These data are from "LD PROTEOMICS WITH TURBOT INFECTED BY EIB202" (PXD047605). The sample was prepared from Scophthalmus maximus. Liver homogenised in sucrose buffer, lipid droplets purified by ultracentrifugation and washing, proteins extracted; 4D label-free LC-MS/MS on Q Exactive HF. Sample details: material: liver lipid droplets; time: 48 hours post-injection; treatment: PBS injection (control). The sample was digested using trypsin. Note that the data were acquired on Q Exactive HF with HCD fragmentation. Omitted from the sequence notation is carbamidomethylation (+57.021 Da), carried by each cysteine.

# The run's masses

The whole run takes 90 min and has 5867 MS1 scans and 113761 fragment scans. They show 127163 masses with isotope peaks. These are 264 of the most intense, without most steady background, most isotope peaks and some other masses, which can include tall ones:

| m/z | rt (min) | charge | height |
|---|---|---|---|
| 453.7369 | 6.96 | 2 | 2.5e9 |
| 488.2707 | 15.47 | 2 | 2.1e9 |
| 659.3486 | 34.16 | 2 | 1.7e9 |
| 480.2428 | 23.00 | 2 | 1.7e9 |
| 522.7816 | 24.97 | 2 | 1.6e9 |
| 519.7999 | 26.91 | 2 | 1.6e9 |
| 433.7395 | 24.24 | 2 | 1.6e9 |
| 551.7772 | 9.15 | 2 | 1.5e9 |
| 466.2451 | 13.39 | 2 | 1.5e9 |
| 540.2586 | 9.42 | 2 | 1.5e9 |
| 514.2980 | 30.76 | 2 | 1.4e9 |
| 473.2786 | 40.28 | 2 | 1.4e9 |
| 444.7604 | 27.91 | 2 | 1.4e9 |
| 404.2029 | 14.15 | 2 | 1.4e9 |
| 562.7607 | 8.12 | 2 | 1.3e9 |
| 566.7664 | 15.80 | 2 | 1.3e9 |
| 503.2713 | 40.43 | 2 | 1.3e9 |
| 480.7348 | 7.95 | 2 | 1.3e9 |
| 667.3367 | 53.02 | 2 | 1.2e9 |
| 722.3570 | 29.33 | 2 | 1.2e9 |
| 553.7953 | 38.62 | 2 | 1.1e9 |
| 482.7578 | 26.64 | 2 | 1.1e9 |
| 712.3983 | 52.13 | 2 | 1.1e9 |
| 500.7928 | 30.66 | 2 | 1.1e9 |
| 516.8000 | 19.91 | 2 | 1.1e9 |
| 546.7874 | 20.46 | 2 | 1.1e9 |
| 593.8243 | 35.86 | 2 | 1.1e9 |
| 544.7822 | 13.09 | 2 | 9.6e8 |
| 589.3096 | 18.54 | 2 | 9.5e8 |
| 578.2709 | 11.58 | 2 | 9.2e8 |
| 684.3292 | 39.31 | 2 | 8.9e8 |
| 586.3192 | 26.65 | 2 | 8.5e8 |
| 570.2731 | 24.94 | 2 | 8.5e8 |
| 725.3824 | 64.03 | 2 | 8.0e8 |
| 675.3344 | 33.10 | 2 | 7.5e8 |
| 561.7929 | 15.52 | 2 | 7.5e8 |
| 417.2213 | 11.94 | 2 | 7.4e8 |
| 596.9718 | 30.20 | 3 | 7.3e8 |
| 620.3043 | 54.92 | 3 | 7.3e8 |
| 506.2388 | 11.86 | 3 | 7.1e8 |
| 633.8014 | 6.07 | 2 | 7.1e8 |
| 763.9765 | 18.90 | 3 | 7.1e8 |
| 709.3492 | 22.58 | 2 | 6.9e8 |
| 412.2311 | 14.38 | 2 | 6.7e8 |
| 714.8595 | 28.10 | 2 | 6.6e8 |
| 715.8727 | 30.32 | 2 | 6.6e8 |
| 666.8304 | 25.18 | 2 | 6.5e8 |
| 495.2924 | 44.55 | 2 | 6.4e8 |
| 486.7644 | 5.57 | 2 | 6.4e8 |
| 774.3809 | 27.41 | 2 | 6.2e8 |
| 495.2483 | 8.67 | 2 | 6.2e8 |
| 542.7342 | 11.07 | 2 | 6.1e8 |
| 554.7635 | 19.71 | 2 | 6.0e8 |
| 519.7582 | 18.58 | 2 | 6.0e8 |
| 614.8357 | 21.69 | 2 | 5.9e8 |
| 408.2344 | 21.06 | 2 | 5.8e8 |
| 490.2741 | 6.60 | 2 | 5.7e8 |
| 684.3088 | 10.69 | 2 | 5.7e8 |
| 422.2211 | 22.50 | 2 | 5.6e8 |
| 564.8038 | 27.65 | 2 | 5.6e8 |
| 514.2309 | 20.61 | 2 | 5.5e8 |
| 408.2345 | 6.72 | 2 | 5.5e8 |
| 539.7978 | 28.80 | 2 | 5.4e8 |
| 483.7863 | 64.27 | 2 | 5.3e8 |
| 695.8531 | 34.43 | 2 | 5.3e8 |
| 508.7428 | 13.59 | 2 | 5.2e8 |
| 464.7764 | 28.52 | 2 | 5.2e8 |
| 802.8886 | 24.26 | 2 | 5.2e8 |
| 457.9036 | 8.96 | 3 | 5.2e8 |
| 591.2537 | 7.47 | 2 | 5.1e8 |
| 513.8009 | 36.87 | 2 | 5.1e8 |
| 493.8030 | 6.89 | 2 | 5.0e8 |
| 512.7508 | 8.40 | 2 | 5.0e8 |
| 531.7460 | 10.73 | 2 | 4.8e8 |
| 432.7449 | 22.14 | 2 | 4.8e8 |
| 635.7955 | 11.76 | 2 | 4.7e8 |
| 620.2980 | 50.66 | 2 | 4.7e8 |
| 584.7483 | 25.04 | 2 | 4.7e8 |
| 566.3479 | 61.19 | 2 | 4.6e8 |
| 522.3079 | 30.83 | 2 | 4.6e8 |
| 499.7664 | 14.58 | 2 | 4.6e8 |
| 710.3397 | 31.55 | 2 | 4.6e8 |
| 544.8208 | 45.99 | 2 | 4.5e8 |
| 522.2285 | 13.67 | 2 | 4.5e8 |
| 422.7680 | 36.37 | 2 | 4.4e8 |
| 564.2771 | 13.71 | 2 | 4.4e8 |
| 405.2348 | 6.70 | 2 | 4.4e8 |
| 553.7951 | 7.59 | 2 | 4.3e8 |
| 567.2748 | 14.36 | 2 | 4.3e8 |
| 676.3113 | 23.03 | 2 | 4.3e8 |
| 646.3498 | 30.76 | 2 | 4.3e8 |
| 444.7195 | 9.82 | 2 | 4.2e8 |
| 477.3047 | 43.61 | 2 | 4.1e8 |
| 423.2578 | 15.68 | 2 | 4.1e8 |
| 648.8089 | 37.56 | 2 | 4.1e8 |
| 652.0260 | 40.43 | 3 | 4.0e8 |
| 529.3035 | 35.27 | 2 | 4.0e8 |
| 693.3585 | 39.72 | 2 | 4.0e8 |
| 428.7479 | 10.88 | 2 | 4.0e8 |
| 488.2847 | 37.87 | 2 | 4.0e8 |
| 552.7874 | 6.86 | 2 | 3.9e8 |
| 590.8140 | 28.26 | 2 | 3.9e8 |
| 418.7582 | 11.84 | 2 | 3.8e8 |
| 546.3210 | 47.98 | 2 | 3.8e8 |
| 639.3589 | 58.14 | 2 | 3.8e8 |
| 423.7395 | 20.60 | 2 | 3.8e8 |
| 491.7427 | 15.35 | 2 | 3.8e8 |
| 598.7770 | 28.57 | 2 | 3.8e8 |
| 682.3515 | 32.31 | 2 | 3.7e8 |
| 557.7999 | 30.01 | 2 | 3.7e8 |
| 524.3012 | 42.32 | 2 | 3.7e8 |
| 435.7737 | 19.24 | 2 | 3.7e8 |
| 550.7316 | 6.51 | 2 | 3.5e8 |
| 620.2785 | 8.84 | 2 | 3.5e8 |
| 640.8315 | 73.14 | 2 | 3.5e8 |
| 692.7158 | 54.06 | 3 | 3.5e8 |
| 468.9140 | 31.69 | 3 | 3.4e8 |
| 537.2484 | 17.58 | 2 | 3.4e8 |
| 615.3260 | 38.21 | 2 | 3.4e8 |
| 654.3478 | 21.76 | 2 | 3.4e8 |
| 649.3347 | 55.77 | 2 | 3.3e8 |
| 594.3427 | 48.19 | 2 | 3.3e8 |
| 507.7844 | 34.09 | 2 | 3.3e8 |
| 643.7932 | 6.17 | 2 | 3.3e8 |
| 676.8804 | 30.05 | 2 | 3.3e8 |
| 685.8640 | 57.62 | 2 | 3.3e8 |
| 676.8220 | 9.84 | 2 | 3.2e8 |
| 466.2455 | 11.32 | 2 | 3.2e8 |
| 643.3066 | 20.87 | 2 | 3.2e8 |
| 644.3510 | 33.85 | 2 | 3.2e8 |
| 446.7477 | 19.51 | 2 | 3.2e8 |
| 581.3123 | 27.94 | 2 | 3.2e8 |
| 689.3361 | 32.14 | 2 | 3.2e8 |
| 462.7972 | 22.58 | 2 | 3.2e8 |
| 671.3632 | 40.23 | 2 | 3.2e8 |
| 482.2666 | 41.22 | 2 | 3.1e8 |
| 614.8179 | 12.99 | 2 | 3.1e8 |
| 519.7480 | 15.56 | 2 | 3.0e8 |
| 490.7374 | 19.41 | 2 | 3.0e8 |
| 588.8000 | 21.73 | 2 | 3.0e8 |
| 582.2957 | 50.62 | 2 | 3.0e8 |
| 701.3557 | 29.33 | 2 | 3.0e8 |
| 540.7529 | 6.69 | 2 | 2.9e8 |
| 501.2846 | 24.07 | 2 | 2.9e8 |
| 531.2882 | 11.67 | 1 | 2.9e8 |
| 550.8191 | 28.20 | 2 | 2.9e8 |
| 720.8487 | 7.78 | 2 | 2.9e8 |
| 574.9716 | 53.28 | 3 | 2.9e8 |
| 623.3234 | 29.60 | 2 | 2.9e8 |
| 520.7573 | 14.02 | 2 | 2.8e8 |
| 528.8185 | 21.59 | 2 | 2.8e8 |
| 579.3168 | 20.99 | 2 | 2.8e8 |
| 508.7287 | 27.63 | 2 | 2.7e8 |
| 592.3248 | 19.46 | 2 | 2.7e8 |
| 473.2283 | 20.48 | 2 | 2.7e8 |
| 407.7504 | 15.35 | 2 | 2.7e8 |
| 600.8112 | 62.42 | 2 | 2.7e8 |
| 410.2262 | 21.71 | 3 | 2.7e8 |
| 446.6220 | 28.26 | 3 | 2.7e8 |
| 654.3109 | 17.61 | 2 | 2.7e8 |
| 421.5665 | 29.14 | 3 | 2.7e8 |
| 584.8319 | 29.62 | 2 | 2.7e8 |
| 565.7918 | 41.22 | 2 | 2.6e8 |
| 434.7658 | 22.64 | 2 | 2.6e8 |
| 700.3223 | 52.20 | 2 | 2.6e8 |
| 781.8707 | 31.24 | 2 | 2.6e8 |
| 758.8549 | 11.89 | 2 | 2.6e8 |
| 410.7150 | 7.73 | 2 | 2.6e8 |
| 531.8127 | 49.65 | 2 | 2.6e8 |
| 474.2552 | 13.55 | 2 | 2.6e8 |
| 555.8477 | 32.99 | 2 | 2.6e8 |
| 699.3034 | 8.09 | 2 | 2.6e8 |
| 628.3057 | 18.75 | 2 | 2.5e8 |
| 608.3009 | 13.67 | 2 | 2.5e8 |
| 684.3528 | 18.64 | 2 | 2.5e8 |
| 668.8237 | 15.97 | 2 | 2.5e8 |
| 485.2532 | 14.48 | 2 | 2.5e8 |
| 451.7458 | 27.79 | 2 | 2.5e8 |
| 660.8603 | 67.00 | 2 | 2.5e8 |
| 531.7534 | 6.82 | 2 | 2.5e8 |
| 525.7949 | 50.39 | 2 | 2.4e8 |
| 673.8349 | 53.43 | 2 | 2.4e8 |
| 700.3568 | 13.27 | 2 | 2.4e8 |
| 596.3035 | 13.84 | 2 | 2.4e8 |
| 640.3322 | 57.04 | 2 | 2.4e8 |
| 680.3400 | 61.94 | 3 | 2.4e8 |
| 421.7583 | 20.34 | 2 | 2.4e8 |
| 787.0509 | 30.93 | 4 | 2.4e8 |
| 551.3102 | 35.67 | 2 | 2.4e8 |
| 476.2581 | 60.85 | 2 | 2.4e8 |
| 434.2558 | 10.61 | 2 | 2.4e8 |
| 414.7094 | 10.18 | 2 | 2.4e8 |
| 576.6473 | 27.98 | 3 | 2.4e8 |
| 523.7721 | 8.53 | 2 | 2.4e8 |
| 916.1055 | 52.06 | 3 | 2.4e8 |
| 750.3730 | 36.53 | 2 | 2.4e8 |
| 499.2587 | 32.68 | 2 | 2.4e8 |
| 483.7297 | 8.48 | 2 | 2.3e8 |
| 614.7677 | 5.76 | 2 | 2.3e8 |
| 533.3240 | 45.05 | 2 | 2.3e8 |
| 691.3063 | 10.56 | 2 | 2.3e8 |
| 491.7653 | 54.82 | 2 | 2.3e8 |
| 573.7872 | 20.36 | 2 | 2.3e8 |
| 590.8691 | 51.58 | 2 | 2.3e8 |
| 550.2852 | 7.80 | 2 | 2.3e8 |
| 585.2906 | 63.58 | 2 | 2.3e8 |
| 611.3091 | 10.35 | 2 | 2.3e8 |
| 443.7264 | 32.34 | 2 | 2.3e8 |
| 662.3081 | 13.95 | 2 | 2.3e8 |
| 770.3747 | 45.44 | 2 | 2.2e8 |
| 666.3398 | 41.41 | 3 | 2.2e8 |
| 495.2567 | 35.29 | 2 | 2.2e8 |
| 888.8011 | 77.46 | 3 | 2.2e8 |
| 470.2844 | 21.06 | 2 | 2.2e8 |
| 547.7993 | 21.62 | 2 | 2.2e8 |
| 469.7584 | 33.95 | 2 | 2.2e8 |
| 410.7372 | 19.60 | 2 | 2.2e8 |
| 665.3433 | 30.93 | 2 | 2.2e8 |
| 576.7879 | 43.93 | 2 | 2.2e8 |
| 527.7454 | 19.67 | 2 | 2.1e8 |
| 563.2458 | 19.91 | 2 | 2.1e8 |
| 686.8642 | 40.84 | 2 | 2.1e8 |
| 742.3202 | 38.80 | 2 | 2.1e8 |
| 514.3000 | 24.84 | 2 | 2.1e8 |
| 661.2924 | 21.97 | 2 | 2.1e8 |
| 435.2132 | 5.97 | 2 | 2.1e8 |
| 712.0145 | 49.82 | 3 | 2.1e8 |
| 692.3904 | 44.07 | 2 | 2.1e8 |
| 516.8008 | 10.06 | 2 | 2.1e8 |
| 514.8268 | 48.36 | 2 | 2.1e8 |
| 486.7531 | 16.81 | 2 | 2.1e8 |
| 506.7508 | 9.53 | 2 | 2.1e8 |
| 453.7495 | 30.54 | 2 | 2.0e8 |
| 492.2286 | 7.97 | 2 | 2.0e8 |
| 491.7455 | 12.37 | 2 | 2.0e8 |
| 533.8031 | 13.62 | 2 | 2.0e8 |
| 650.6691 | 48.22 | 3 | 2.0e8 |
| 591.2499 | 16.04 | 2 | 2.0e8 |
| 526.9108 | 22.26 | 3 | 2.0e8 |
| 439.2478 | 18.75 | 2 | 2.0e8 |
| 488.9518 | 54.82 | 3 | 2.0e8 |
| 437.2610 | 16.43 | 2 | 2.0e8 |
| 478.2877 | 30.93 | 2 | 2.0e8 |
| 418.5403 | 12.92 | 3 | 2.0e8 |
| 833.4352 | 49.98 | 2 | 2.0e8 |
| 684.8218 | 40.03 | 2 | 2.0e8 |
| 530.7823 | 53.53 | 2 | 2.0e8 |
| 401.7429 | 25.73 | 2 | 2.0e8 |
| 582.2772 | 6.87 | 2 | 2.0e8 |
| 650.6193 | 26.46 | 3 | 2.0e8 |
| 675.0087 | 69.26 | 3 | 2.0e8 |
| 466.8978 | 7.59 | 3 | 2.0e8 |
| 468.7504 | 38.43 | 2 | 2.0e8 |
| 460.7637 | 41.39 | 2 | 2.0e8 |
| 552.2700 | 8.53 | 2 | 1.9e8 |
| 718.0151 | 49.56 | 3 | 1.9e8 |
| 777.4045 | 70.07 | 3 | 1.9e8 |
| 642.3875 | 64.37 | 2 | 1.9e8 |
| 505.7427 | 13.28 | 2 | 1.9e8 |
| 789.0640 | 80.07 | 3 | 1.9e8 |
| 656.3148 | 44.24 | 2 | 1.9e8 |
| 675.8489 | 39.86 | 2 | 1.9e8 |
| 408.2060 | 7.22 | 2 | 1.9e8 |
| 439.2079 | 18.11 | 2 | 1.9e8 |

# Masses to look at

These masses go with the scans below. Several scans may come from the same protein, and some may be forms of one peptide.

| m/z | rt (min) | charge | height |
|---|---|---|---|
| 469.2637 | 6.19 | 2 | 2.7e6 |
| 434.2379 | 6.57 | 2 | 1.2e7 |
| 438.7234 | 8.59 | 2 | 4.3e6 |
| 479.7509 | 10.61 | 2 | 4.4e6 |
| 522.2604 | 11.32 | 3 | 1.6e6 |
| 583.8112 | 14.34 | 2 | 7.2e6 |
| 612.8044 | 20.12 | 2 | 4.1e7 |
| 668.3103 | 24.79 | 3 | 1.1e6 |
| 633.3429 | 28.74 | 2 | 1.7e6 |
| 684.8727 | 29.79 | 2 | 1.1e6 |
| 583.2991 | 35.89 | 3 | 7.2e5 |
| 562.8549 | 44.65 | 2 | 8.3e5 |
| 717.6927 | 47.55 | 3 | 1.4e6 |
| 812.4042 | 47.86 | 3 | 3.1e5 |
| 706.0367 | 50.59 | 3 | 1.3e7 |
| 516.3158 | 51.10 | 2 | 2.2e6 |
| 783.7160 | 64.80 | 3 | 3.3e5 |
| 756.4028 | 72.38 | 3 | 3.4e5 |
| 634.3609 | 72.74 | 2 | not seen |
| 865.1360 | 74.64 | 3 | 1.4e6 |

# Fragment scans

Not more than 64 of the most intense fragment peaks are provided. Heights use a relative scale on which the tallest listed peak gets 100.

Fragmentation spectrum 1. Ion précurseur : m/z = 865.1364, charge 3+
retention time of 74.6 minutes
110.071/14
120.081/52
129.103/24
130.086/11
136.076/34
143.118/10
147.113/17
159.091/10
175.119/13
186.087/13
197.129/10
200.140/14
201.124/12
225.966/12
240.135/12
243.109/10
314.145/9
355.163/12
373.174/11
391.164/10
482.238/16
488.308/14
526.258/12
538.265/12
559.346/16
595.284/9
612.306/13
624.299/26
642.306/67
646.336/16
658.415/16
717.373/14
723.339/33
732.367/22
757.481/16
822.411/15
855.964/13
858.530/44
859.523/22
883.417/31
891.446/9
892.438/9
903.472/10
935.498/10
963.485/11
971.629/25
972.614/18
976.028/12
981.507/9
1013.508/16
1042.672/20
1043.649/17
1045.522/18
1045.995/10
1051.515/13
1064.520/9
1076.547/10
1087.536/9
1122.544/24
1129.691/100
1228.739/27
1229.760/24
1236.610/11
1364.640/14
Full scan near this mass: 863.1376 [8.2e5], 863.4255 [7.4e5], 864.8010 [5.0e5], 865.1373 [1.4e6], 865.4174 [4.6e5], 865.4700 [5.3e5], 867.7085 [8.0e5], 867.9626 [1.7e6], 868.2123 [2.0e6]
Proposed peptides:
- SPTSPTAPGSPAAGGQVSAITVVALLDK picked at isotope +1	99%
Assigned peaks: y1 = 147.11, y4 = 488.31, y5 = 559.35, y6 = 658.42, y7 = 757.48, y8 = 858.53, y9 = 971.63, y11 = 1129.69, y12 = 1228.74, y21(2+) = 976.03, b4 = 373.17, b7 = 642.31, b10 = 883.42, b12 = 1051.52, b13 = 1122.54, b15 = 1236.61, b16 = 1364.64, y1-H2O = 129.10, y1-NH3 = 130.09, b4-H2O = 355.16, b7-H2O = 624.30, int. GQ = 186.09, int. TV = 201.12, int. PAA = 240.14, int. GGQ = 243.11, int. AGGQ = 314.15, int. PAAGGQ = 482.24

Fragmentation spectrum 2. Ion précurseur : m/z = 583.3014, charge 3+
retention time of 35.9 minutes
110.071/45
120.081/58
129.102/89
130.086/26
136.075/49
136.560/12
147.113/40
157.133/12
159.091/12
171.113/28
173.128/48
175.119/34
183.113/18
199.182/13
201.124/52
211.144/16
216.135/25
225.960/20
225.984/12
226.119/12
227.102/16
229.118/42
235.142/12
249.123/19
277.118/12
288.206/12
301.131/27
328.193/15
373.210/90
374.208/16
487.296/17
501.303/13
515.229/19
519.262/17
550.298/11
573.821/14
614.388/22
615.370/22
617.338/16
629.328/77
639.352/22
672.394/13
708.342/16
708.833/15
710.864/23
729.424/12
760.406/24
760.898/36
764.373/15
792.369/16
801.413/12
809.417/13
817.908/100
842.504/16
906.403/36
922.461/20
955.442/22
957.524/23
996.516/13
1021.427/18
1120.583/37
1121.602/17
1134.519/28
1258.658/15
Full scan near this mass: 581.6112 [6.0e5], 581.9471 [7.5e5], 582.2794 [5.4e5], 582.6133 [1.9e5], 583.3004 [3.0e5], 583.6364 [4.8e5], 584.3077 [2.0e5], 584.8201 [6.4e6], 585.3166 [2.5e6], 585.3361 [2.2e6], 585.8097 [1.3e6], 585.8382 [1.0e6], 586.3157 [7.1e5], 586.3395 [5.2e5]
Proposed peptides:
- IDVYHYDIDIKPEK	99%
Assigned peaks: y1 = 147.11, y3 = 373.21, y4 = 501.30, y5 = 614.39, y6 = 729.42, y7 = 842.50, y8 = 957.52, y9 = 1120.58, y10(2+) = 629.33, y11(2+) = 710.86, y13(2+) = 817.91, b2 = 229.12, b7 = 906.40, b9 = 1134.52, y1-H2O = 129.10, y1-NH3 = 130.09, a2 = 201.12, int. PE = 227.10, int. YH = 301.13, int. DVYH = 515.23, Imm-H = 110.07, Imm-Y = 136.08

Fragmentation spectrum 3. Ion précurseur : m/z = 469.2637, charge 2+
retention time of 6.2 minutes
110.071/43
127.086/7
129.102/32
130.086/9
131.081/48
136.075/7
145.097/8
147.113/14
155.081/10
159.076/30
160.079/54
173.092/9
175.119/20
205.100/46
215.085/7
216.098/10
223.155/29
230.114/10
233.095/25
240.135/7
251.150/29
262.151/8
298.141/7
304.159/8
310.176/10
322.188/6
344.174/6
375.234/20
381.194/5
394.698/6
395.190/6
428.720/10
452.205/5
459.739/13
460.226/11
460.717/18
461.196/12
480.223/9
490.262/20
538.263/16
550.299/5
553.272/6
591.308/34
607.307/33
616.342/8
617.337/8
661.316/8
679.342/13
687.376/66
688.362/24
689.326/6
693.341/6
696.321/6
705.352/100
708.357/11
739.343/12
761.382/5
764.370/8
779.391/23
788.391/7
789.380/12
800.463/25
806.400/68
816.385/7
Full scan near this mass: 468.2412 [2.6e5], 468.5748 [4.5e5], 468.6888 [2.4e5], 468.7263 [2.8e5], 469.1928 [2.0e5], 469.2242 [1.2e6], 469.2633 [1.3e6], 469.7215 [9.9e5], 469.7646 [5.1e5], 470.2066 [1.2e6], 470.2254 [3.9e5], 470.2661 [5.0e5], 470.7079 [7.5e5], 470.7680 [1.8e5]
Proposed peptides:
- HLAAEQIR	60%
- another sequence or form	40%
Assigned peaks: y1 = 175.12, y5 = 616.34, y6 = 687.38, y7 = 800.46, b2 = 251.15, b3 = 322.19, a2 = 223.16, Imm-H = 110.07
Likely also present: SAATPAEYK (2+), giving y1 = 147.11, b2 = 159.08, b3 = 230.11, y2 = 310.18, y5 = 607.31, y6 = 708.36, y7 = 779.39

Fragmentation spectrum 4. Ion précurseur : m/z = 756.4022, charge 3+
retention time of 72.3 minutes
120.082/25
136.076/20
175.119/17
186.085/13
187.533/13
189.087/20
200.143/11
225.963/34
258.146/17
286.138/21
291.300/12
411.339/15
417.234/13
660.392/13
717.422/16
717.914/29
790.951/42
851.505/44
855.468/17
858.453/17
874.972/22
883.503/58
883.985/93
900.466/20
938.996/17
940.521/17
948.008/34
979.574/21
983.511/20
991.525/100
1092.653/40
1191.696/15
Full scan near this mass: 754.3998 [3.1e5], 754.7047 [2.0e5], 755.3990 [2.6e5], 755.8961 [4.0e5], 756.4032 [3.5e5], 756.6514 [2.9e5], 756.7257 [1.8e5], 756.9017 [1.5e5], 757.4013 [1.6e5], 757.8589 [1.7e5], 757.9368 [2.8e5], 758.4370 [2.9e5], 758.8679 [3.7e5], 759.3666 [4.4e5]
Proposed peptides:
- DGISEGQFNQVLQHELLAIR	90%
Assigned peaks: y1 = 175.12, y7 = 851.51, y8 = 979.57, y9 = 1092.65, y11(2+) = 660.39, y12(2+) = 717.42, y13(2+) = 790.95, y15(2+) = 883.50, y16(2+) = 948.01, y17(2+) = 991.53, b3 = 286.14, y15-NH3(2+) = 874.97, y16-H2O(2+) = 939.00, a3 = 258.15, Imm-F = 120.08

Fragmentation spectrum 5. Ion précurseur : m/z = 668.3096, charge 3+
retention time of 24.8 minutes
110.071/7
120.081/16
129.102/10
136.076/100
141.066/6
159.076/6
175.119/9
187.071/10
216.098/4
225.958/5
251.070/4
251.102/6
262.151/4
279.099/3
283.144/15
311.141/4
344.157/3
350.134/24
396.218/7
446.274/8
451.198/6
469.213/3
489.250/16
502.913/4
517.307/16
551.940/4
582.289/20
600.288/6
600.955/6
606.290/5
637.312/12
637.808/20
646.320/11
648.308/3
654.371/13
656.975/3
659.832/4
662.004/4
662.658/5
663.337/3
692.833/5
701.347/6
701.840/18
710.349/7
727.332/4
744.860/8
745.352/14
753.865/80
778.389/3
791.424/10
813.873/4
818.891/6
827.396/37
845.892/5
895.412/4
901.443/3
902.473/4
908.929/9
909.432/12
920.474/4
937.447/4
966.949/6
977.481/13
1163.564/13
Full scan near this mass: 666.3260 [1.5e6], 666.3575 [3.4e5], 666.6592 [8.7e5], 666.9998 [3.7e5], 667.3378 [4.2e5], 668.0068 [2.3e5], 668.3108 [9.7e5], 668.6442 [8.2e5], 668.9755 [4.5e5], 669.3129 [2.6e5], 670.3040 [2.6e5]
Proposed peptides:
- ADYFSQQWGEHHAALSR	99%
Assigned peaks: y1 = 175.12, y2 = 262.15, y4 = 446.27, y5 = 517.31, y6 = 654.37, y7 = 791.42, y7(2+) = 396.22, y8 = 920.47, y9(2+) = 489.25, y10 = 1163.56, y10(2+) = 582.29, y11(2+) = 646.32, y12(2+) = 710.35, y13(2+) = 753.87, y14(2+) = 827.40, y15(2+) = 908.93, y15(3+) = 606.29, b2 = 187.07, b3 = 350.13, y11-H2O(2+) = 637.31, y11-NH3(2+) = 637.81, y12-H2O(2+) = 701.35, y12-NH3(2+) = 701.84, y13-H2O(2+) = 744.86, y13-NH3(2+) = 745.35, y14-NH3(2+) = 818.89, a2 = 159.08, int. SQ = 216.10, int. DY-CO = 251.10, int. DY = 279.10, int. YF-CO = 283.14, int. YF = 311.14, int. SQQ = 344.16, Imm-H = 110.07, Imm-F = 120.08, Imm-Y = 136.08, y15(2+)+i = 909.43

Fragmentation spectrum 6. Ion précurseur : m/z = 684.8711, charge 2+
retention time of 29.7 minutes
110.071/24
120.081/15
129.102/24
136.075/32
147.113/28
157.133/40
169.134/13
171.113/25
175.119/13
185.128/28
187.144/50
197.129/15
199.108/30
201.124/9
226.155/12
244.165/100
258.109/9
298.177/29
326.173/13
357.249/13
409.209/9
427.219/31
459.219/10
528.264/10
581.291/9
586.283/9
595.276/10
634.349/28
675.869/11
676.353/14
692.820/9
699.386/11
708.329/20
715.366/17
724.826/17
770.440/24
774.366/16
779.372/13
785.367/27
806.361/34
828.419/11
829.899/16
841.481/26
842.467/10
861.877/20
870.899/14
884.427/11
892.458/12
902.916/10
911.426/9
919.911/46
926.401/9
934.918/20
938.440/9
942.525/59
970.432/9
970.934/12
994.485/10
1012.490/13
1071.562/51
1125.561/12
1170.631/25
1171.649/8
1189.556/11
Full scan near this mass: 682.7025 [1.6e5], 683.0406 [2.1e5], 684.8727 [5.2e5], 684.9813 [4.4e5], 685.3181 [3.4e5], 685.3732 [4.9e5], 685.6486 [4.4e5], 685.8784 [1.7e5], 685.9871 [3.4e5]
Proposed peptides:
- TPVETAADVQIPK	99%
Assigned peaks: y1 = 147.11, y2 = 244.17, y3 = 357.25, y7 = 770.44, y8 = 841.48, y9 = 942.53, y10 = 1071.56, y11 = 1170.63, y12(2+) = 634.35, b2 = 199.11, b3 = 298.18, b4 = 427.22, b5 = 528.26, b8 = 785.37, b9 = 884.43, b10 = 1012.49, b11 = 1125.56, y1-H2O = 129.10, y2-H2O = 226.16, b4-H2O = 409.21, b6-H2O = 581.29, b10-H2O = 994.49, a2 = 171.11, parent-H2O(2+) = 675.87, parent-NH3(2+) = 676.35, int. PV-CO = 169.13, int. PV = 197.13, int. AAD = 258.11, int. PVE = 326.17

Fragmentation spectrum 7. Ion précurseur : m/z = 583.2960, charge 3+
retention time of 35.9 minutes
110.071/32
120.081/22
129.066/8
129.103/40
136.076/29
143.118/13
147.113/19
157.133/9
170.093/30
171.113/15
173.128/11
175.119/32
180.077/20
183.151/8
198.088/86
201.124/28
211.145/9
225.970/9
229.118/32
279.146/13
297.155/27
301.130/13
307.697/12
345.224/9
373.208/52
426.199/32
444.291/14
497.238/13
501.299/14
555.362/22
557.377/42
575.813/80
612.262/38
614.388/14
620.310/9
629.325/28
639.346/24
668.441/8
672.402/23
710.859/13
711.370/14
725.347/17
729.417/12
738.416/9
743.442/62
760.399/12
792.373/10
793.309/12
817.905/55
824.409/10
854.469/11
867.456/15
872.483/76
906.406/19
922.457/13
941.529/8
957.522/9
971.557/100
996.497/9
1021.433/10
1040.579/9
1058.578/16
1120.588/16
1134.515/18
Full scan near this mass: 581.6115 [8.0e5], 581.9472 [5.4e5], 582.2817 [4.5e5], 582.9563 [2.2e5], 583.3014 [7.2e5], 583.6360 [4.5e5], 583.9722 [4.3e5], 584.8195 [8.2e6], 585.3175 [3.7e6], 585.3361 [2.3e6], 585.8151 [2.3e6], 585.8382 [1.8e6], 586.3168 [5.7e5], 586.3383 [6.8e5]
Same precursor as scan 2 and at about the same time. Shared peaks include that scan's y4, y5, y6, y8, y9, y10(2+), y11(2+) and y13(2+).
Proposed peptides:
- IDVYHYDIDIKPEK	90%
Assigned peaks: y1 = 147.11, y3 = 373.21, y4 = 501.30, y5 = 614.39, y5(2+) = 307.70, y6 = 729.42, y8 = 957.52, y9 = 1120.59, y10(2+) = 629.33, y11(2+) = 710.86, y12(2+) = 760.40, y13(2+) = 817.91, b2 = 229.12, b7 = 906.41, b9 = 1134.52, y1-H2O = 129.10, a2 = 201.12, Imm-H = 110.07, Imm-Y = 136.08

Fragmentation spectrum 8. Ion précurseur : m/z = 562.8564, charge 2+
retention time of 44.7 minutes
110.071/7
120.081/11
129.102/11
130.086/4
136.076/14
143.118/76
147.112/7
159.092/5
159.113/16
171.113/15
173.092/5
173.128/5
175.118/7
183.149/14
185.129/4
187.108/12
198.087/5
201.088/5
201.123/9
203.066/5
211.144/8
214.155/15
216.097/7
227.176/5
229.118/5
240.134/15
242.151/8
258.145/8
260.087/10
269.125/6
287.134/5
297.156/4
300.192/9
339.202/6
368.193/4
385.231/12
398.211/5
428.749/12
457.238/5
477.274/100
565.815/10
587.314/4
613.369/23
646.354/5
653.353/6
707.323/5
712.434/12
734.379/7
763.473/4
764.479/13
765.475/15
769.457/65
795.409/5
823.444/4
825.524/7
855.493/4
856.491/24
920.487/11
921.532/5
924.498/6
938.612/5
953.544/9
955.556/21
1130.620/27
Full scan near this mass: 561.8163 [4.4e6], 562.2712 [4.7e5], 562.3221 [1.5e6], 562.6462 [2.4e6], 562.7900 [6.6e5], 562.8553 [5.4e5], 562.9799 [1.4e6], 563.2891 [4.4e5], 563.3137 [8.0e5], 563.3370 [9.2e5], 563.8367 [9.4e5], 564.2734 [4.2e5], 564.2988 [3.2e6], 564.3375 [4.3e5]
Proposed peptides:
- SVLLVPQGALK	90%
Assigned peaks: y1 = 147.11, y6 = 613.37, y7 = 712.43, y8 = 825.52, y9 = 938.61, b2 = 187.11, b3 = 300.19, y1-H2O = 129.10, y1-NH3 = 130.09, a2 = 159.11

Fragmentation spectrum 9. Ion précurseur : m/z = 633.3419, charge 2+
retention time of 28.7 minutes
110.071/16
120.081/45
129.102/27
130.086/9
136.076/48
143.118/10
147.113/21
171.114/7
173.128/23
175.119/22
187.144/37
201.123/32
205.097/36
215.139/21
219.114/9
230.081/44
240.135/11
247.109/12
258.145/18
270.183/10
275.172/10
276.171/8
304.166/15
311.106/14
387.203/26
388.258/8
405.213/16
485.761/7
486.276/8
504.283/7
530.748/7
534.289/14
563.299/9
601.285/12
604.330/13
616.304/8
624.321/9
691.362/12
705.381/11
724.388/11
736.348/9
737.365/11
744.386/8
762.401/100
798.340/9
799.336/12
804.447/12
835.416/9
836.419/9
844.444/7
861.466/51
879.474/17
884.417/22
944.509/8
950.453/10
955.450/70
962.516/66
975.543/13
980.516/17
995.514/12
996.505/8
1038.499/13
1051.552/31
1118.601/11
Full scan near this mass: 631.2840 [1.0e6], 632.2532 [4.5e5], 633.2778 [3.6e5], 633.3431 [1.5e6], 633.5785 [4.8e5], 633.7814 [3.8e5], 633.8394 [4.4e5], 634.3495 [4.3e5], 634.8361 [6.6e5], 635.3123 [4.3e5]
Proposed peptides:
- FGVTVGTSEIQK	99%
Assigned peaks: y1 = 147.11, y2 = 275.17, y3 = 388.26, y5 = 604.33, y6 = 705.38, y7 = 762.40, y8 = 861.47, y9 = 962.52, y11 = 1118.60, b2 = 205.10, b3 = 304.17, b4 = 405.21, b5 = 504.28, y1-H2O = 129.10, y1-NH3 = 130.09, y2-NH3 = 258.15, y7-H2O = 744.39, y8-NH3 = 844.44, y9-H2O = 944.51, b4-H2O = 387.20, b5-H2O = 486.28, a3 = 276.17, int. VT-CO = 173.13, int. VT = 201.12, Imm-F = 120.08

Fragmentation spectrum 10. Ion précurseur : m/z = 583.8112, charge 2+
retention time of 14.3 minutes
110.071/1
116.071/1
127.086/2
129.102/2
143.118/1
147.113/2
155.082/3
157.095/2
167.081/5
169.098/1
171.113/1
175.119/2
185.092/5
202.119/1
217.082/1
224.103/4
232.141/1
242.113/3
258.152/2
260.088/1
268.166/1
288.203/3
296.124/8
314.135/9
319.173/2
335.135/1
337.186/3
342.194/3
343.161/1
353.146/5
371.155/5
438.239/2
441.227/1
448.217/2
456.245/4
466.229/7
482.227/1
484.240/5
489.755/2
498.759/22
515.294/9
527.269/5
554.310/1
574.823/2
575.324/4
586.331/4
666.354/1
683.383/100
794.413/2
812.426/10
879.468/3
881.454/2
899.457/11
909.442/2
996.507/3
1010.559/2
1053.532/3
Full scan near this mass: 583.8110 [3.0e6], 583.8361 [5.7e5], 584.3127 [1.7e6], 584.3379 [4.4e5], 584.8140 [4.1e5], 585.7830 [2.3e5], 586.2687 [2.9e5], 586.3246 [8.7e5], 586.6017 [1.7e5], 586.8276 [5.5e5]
Proposed peptides:
- LGPSEPAPVSGR	99%
Assigned peaks: y1 = 175.12, y2 = 232.14, y3 = 319.17, y5 = 515.29, y6 = 586.33, y7 = 683.38, y7(2+) = 342.19, y8 = 812.43, y9 = 899.46, y10 = 996.51, y10(2+) = 498.76, y11 = 1053.53, y11(2+) = 527.27, b2 = 171.11, b3 = 268.17, b5 = 484.24, y7-NH3 = 666.35, y8-H2O = 794.41, y9-H2O = 881.45, y9-H2O(2+) = 441.23, y10-H2O(2+) = 489.76, b4-H2O = 337.19, b5-H2O = 466.23, a2 = 143.12, a5 = 456.25, int. GP-CO = 127.09, int. GP = 155.08, int. PS-CO = 157.10, int. PS-H2O = 167.08, int. PA = 169.10, int. PS = 185.09, int. SE = 217.08, int. GPS-H2O = 224.10, int. GPS = 242.11, int. PSE-H2O = 296.12, int. PSE = 314.14, int. GPSE = 371.16, int. PSEPA = 482.23

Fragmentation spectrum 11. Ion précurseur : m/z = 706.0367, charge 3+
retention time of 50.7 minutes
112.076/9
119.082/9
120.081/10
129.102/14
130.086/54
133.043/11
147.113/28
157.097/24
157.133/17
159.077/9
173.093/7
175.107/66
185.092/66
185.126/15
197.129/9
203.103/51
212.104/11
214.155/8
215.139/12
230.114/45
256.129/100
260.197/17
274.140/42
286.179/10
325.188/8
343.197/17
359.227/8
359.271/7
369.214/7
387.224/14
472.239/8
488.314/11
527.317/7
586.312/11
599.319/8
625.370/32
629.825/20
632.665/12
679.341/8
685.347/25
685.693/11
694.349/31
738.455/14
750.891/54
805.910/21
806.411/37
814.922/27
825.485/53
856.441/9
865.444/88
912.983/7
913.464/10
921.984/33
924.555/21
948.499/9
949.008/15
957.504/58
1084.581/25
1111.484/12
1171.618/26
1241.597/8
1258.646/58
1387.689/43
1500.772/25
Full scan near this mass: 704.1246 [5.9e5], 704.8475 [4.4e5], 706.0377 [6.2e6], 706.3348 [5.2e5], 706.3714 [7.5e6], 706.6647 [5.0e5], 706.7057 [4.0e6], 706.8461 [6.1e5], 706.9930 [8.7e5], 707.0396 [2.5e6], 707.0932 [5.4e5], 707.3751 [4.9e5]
Proposed peptides:
- TTALTQLESSCVSIHEVLK	99%
Assigned peaks: y1 = 147.11, y2 = 260.20, y5 = 625.37, y6 = 738.46, y7 = 825.49, y8 = 924.56, y9 = 1084.58, y10 = 1171.62, y10(2+) = 586.31, y11 = 1258.65, y11(2+) = 629.83, y12 = 1387.69, y12(2+) = 694.35, y13 = 1500.77, y13(2+) = 750.89, y14(2+) = 814.92, y15(2+) = 865.44, y16(2+) = 921.98, y17(2+) = 957.50, b2 = 203.10, b3 = 274.14, b4 = 387.22, y1-H2O = 129.10, y1-NH3 = 130.09, y12-H2O(2+) = 685.35, y14-NH3(2+) = 806.41, y15-H2O(2+) = 856.44, y16-H2O(2+) = 912.98, y16-NH3(2+) = 913.46, y17-H2O(2+) = 948.50, b2-H2O = 185.09, b3-H2O = 256.13, b4-H2O = 369.21, a2 = 175.11, a4 = 359.23, int. TA = 173.09, int. LT-H2O = 197.13, int. TQ-H2O = 212.10, int. LT = 215.14, int. TQ = 230.11, int. TAL = 286.18, int. LTQ-H2O = 325.19, int. LTQ = 343.20, int. TQLE = 472.24, Imm-C(cam) = 133.04, y17-H2O(2+)+i = 949.01

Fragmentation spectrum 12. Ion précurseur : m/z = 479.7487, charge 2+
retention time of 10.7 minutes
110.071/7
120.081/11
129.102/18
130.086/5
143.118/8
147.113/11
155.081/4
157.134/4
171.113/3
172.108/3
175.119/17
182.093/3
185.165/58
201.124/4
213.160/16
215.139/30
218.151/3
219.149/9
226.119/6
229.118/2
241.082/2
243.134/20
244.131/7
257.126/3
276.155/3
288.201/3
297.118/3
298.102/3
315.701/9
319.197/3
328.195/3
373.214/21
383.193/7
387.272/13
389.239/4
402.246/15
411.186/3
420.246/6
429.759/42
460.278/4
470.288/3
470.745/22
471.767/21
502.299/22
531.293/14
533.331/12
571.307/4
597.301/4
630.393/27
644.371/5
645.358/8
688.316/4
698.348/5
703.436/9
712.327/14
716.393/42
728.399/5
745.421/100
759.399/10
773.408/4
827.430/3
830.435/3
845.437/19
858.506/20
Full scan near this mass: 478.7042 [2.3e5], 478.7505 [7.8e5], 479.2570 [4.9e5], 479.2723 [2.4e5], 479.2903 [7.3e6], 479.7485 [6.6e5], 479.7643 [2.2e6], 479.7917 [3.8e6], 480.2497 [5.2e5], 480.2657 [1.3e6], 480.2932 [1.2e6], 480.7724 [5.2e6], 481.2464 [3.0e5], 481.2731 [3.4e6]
Proposed peptides:
- QADLEGAVR	90%
Assigned peaks: y1 = 175.12, y4 = 402.25, y5 = 531.29, y6 = 644.37, y7 = 759.40, y8 = 830.44, y3-NH3 = 328.20, b2-H2O = 182.09, b3-H2O = 297.12, b3-NH3 = 298.10, b4-NH3 = 411.19, a2 = 172.11, parent-H2O(2+) = 470.75
Likely also present: LEANAALEK (2+), giving y1 = 147.11, b2 = 243.13, y2 = 276.16, y3 = 389.24, y4 = 460.28, y6 = 645.36, y7 = 716.39, y8 = 845.44

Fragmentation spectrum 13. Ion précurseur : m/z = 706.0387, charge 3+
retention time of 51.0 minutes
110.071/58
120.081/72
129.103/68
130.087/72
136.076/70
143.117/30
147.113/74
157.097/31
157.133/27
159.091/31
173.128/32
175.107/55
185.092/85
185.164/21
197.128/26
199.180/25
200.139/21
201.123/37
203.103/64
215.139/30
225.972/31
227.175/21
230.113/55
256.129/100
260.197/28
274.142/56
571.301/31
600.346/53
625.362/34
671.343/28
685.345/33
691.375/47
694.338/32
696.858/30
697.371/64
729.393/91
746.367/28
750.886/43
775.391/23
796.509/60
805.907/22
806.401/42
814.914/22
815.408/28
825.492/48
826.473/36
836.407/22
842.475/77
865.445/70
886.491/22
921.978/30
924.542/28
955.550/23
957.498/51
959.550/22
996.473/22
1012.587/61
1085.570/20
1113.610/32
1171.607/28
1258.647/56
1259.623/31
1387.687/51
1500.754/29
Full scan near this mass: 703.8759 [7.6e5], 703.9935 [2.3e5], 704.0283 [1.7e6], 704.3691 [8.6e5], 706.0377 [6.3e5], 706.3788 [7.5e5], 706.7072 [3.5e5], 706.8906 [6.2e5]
The same precursor as scan 11 and at about the same time. The peaks in common include scan 11's y11, y12, y12(2+), y13, y13(2+), y15(2+), y16(2+) and y17(2+).
Proposed peptides:
- TTALTQLESSCVSIHEVLK	99%
Assigned peaks: y1 = 147.11, y2 = 260.20, y5 = 625.36, y7 = 825.49, y8 = 924.54, y10 = 1171.61, y11 = 1258.65, y12 = 1387.69, y12(2+) = 694.34, y13 = 1500.75, y13(2+) = 750.89, y15(2+) = 865.45, y16(2+) = 921.98, y17(2+) = 957.50, b2 = 203.10, b3 = 274.14, b15(2+) = 814.91, y1-H2O = 129.10, y1-NH3 = 130.09, y12-H2O(2+) = 685.35, b2-H2O = 185.09, b3-H2O = 256.13, b15-H2O(2+) = 805.91, b15-NH3(2+) = 806.40, a2 = 175.11, int. SI-CO = 173.13, int. LT-H2O = 197.13, int. SI = 201.12, int. LT = 215.14, int. TQ = 230.11, Imm-H = 110.07

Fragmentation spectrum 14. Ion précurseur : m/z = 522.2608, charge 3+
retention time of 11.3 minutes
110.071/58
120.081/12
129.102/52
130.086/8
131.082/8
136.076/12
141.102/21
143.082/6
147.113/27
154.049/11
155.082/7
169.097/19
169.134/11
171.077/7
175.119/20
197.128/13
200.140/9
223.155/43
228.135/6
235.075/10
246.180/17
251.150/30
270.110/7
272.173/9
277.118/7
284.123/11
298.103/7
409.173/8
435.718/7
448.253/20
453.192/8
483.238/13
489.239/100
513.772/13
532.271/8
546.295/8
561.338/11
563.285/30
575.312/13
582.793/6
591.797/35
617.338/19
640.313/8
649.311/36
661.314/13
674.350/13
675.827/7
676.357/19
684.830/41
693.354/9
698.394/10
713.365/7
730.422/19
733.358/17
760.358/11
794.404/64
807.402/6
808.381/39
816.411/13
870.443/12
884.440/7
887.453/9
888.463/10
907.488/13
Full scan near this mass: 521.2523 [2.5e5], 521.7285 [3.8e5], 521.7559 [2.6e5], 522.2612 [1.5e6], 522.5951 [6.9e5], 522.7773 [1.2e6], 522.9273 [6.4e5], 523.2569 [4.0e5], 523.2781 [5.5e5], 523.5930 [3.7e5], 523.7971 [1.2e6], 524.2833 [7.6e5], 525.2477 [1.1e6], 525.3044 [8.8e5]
Proposed peptides:
- VPADGPGTGDHLSVSR	99%
Assigned peaks: y1 = 175.12, y4 = 448.25, y5 = 561.34, y6 = 698.39, y8 = 870.44, y8(2+) = 435.72, y11(2+) = 563.29, y12(2+) = 591.80, y13(2+) = 649.31, y14(2+) = 684.83, y15(2+) = 733.36, y15(3+) = 489.24, b2 = 197.13, y12-H2O(2+) = 582.79, y13-H2O(2+) = 640.31, y14-H2O(2+) = 675.83, a2 = 169.13, int. DGP = 270.11, int. PAD = 284.12, Imm-H = 110.07
Likely also present: HITFVDNAK (2+), giving y1 = 147.11, b2 = 251.15, y6 = 693.35, b6 = 713.37, y7 = 794.40, y8 = 907.49

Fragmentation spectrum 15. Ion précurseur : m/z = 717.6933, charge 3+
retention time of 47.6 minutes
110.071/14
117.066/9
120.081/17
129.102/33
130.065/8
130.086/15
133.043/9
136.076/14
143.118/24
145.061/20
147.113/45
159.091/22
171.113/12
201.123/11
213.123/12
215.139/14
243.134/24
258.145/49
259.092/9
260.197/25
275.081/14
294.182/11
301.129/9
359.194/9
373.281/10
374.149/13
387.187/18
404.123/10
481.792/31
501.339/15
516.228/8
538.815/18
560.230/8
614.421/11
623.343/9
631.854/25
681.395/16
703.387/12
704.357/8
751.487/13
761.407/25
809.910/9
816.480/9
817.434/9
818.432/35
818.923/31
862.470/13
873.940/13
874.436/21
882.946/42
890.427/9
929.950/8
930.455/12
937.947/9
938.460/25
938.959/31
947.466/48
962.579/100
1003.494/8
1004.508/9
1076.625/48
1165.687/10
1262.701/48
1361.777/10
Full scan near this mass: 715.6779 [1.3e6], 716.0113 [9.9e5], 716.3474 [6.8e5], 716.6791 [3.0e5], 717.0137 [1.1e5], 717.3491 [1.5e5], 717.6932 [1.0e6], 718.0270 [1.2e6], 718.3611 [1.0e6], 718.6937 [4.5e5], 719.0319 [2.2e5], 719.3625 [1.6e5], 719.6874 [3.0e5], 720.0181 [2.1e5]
Proposed peptides:
- SGLEENCVWNPNHIQIIK	99%
Assigned peaks: y1 = 147.11, y2 = 260.20, y3 = 373.28, y4 = 501.34, y5 = 614.42, y6 = 751.49, y8 = 962.58, y8(2+) = 481.79, y9 = 1076.63, y9(2+) = 538.82, y10 = 1262.70, y10(2+) = 631.85, y11 = 1361.78, y11(2+) = 681.40, y12(2+) = 761.41, y13(2+) = 818.43, y14(2+) = 882.95, y15(2+) = 947.47, b2 = 145.06, b3 = 258.15, b4 = 387.19, b5 = 516.23, y1-H2O = 129.10, y1-NH3 = 130.09, y10-NH3(2+) = 623.34, y13-NH3(2+) = 809.91, y14-H2O(2+) = 873.94, y14-NH3(2+) = 874.44, y15-H2O(2+) = 938.46, y15-NH3(2+) = 938.96, a2 = 117.07, a4 = 359.19, int. GL-CO = 143.12, int. GL = 171.11, int. LE-CO = 215.14, int. LE = 243.13, int. EE = 259.09, int. NC = 275.08, int. WN = 301.13, int. NCV = 374.15, int. ENC = 404.12, int. NCVW = 560.23, int. PNHIQI = 703.39, Imm-H = 110.07, Imm-C(cam) = 133.04, Imm-W = 159.09

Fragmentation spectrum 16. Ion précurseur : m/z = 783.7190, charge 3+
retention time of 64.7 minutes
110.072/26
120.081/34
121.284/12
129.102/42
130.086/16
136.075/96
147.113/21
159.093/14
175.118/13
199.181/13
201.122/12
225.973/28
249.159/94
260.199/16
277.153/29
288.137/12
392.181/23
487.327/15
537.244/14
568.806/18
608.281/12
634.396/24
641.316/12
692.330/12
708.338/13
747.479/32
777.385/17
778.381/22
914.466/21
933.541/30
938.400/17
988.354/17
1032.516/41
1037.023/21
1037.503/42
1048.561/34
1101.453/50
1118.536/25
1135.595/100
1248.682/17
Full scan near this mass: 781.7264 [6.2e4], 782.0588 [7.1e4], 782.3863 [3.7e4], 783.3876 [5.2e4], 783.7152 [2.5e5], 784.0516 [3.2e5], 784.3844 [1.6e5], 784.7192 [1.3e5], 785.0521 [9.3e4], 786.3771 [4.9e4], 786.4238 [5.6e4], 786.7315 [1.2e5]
Proposed peptides: not identified

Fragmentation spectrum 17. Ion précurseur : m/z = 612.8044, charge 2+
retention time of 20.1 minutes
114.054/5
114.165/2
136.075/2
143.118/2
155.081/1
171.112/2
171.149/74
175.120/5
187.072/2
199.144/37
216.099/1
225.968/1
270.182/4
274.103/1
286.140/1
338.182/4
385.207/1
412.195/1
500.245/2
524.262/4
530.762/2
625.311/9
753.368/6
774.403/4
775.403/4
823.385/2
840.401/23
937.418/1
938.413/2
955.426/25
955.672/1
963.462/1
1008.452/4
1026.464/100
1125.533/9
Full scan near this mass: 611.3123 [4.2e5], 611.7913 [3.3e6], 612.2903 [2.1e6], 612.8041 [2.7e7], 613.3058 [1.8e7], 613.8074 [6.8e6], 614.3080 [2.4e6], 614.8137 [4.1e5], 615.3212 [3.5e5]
Proposed peptides:
- VVADSQTWYR	99%
Assigned peaks: y1 = 175.12, y2 = 338.18, y3 = 524.26, y4 = 625.31, y5 = 753.37, y6 = 840.40, y7 = 955.43, y8 = 1026.46, y9 = 1125.53, b2 = 199.14, b3 = 270.18, b4 = 385.21, y6-NH3(2+) = 412.20, y7-H2O = 937.42, y8-H2O = 1008.45, a2 = 171.15, int. VA-CO = 143.12, int. VA = 171.11, int. AD = 187.07, int. SQ = 216.10, int. ADS = 274.10, int. VAD = 286.14, Imm-Y = 136.08

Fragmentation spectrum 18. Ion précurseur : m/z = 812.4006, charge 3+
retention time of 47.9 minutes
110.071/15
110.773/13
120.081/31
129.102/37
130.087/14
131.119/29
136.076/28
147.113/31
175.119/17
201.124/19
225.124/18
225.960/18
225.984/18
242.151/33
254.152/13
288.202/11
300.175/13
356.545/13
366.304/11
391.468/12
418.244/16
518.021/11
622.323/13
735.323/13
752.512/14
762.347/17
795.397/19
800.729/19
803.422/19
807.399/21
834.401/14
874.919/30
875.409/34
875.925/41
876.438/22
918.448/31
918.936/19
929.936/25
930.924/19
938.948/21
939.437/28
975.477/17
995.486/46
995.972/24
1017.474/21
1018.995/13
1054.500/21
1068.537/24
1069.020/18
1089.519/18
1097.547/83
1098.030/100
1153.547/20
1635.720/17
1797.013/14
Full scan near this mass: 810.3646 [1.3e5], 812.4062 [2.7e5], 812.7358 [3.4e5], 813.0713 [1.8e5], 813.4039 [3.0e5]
Proposed peptides: none found

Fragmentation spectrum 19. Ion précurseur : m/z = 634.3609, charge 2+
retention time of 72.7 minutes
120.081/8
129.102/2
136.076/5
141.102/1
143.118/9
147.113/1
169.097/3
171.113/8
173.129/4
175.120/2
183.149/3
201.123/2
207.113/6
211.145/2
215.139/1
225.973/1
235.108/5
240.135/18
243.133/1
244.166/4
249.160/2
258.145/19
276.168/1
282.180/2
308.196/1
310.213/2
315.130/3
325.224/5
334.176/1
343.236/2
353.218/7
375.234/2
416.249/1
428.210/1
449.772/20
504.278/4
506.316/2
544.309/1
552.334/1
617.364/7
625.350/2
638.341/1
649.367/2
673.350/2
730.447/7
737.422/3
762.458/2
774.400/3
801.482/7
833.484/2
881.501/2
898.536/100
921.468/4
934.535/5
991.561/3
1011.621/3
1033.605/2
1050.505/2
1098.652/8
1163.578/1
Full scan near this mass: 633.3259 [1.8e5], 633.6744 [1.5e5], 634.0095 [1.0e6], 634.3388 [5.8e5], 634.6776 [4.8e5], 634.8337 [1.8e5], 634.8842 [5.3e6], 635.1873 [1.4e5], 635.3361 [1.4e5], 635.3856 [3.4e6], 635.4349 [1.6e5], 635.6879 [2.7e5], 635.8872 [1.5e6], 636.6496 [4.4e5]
Proposed peptides:
- SFVTALANLGFK	90%
Assigned peaks: y1 = 147.11, y6 = 649.37, y7 = 762.46, y8 = 833.48, y9 = 934.54, y10 = 1033.61, b2 = 235.11, b3 = 334.18, y1-H2O = 129.10, a2 = 207.11, parent-H2O(2+) = 625.35, Imm-F = 120.08
Likely also present: GLSLPALLEVTR (2+), giving b2 = 171.11, y1 = 175.12, b3 = 258.15, y2 = 276.17, y3 = 375.23, y4 = 504.28, y5 = 617.36, y6 = 730.45, y7 = 801.48, y8 = 898.54, y9 = 1011.62, y10 = 1098.65

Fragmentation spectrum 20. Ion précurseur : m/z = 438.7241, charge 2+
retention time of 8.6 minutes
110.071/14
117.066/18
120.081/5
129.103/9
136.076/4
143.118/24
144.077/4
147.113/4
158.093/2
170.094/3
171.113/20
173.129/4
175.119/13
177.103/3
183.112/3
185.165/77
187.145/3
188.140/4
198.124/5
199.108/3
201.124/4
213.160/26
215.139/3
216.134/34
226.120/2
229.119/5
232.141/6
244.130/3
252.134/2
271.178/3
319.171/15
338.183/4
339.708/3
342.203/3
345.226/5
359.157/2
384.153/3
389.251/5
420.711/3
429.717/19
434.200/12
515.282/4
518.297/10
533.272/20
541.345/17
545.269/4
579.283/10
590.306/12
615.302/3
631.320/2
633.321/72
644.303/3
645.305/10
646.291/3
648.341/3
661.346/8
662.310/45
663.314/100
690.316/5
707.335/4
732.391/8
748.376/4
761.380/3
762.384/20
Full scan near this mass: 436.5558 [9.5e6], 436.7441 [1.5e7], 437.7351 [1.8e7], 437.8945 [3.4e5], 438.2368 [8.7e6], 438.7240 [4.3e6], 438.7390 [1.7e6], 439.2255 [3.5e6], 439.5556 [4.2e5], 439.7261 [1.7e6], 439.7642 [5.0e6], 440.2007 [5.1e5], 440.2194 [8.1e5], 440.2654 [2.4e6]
Proposed peptides:
- QSAGGMLGR	80%
- another sequence or form	20%
Assigned peaks: y1 = 175.12, y2 = 232.14, y3 = 345.23, y6 = 590.31, y7 = 661.35, y8 = 748.38, b7 = 645.31, y1-NH3 = 158.09, b5-NH3 = 384.15, parent-H2O(2+) = 429.72

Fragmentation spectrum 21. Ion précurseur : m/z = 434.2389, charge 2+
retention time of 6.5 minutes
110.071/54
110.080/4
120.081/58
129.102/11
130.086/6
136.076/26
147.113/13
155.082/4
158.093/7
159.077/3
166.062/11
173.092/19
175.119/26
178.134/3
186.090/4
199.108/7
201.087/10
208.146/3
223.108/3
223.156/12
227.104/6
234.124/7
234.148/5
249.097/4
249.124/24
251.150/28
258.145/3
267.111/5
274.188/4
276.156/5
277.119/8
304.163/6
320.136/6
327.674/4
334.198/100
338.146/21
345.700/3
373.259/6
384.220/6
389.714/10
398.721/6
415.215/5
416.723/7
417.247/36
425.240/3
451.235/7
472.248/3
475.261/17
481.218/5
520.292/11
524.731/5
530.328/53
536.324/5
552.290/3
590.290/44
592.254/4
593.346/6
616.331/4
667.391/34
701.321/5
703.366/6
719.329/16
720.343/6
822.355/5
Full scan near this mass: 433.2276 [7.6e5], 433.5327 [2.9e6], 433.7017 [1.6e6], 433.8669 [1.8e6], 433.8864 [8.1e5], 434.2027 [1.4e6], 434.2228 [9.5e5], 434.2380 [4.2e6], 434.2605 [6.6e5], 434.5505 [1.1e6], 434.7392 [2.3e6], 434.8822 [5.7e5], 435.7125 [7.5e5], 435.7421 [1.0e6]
Proposed peptides:
- AEHLLER	99%
Assigned peaks: y1 = 175.12, y2 = 304.16, y3 = 417.25, y4 = 530.33, y5 = 667.39, y5(2+) = 334.20, y6(2+) = 398.72, b2 = 201.09, b3 = 338.15, b4 = 451.24, y1-NH3 = 158.09, y6-H2O(2+) = 389.71, b3-H2O = 320.14, a2 = 173.09, int. HL-CO = 223.16, int. EH-H2O = 249.10, int. HL = 251.15, int. EH = 267.11, Imm-H = 110.07

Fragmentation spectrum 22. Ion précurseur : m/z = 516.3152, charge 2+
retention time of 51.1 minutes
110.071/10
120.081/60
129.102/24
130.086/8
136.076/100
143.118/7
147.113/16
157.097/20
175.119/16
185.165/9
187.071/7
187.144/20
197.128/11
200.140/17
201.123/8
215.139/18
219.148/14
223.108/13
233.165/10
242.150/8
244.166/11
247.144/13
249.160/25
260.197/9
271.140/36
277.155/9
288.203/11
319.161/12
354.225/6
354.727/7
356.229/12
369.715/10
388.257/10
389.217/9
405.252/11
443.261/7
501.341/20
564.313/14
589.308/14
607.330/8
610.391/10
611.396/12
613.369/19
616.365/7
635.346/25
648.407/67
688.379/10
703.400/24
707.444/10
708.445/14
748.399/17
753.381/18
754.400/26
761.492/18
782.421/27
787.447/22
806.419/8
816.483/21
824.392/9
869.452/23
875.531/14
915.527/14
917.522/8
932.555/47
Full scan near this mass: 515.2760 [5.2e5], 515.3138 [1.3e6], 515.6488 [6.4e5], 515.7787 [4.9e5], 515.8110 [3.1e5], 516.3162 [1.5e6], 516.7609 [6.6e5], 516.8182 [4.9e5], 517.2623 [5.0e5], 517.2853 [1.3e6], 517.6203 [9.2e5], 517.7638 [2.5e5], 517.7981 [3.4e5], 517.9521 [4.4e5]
Proposed peptides:
- VGNIFLQLK	99%
Assigned peaks: y1 = 147.11, y2 = 260.20, y3 = 388.26, y4 = 501.34, y5 = 648.41, y6 = 761.49, y7 = 875.53, y8 = 932.56, b2 = 157.10, b3 = 271.14, y1-NH3 = 130.09, y8-NH3 = 915.53, a2 = 129.10, int. FLQ = 389.22, Imm-F = 120.08

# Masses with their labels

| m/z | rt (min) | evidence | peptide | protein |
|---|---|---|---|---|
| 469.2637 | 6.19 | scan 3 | HLAAEQIR (uncertain) | COMMD7, if the peptide is right |
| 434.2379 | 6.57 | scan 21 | AEHLLER | Putative transmembrane emp24 domain-containing protein 3-like (A0A2U9BDW0) |
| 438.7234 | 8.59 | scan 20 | QSAGGMLGR (uncertain) | PARP catalytic domain-containing protein (A0A8D3AUY0), if the peptide is right |
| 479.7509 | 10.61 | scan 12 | QADLEGAVR | Serum deprivation-response protein (A0A6A4RZQ6) |
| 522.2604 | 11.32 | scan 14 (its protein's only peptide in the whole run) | VPADGPGTGDHLSVSR | E3 ubiquitin-protein ligase MARCHF5 (A0A6A4SH71) (rests on one peptide) |
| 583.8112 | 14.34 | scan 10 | LGPSEPAPVSGR | PARP catalytic domain-containing protein (A0A8D3AUY0) |
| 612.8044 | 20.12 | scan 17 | VVADSQTWYR | Putative transmembrane emp24 domain-containing protein 3-like (A0A2U9BDW0) |
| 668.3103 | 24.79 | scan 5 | ADYFSQQWGEHHAALSR | COMMD7 |
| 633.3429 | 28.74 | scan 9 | FGVTVGTSEIQK | COMMD7 |
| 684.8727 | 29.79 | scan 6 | TPVETAADVQIPK | Serum deprivation-response protein (A0A6A4RZQ6) |
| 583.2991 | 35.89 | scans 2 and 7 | IDVYHYDIDIKPEK | AGO4 |
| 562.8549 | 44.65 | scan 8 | SVLLVPQGALK | COMMD7 |
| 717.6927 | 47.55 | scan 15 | SGLEENCVWNPNHIQIIK | PARP catalytic domain-containing protein (A0A8D3AUY0) |
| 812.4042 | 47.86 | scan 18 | unknown | - |
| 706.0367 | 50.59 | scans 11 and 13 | TTALTQLESSCVSIHEVLK | Putative transmembrane emp24 domain-containing protein 3-like (A0A2U9BDW0) |
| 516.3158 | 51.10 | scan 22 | VGNIFLQLK | COMMD7 |
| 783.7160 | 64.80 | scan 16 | unknown | - |
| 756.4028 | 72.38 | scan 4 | DGISEGQFNQVLQHELLAIR | a variant or close relative of AGO4 |
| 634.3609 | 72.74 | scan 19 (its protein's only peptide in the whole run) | SFVTALANLGFK | Ribosomal RNA-processing protein 8 (A0A6A4SA43) (rests on one peptide) |
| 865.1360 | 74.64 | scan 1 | SPTSPTAPGSPAAGGQVSAITVVALLDK picked at isotope +1 | Serum deprivation-response protein (A0A6A4RZQ6) |

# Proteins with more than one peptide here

- Scans 1, 6 and 12: 3 peptides of Serum deprivation-response protein (F2P81_020864, A0A6A4RZQ6). These scans cover residues 50-77, 96-104 and 445-457 of its 466 residues.
- Scans 2, 4 and 7: 2 peptides of Protein argonaute-4 (AGO4, A0A8D2ZFI3) or of its close relatives.
- Scans 5, 8, 9 and 22: 4 peptides of COMM domain containing 7 (COMMD7, A0A2U9C0W9). These scans cover residues 73-83, 105-121 and 140-160 of its 199 residues. Scan 3 may belong here too.
- Scans 10 and 15: 2 peptides of PARP catalytic domain-containing protein (A0A8D3AUY0). These scans cover residues 29-40 and 139-156 of its 602 residues. Scan 20 may belong here too.
- Scans 11, 13, 17 and 21: 3 peptides of Putative transmembrane emp24 domain-containing protein 3-like (F2P81_004738, A0A2U9BDW0). These scans cover residues 129-157 and 167-173 of its 211 residues.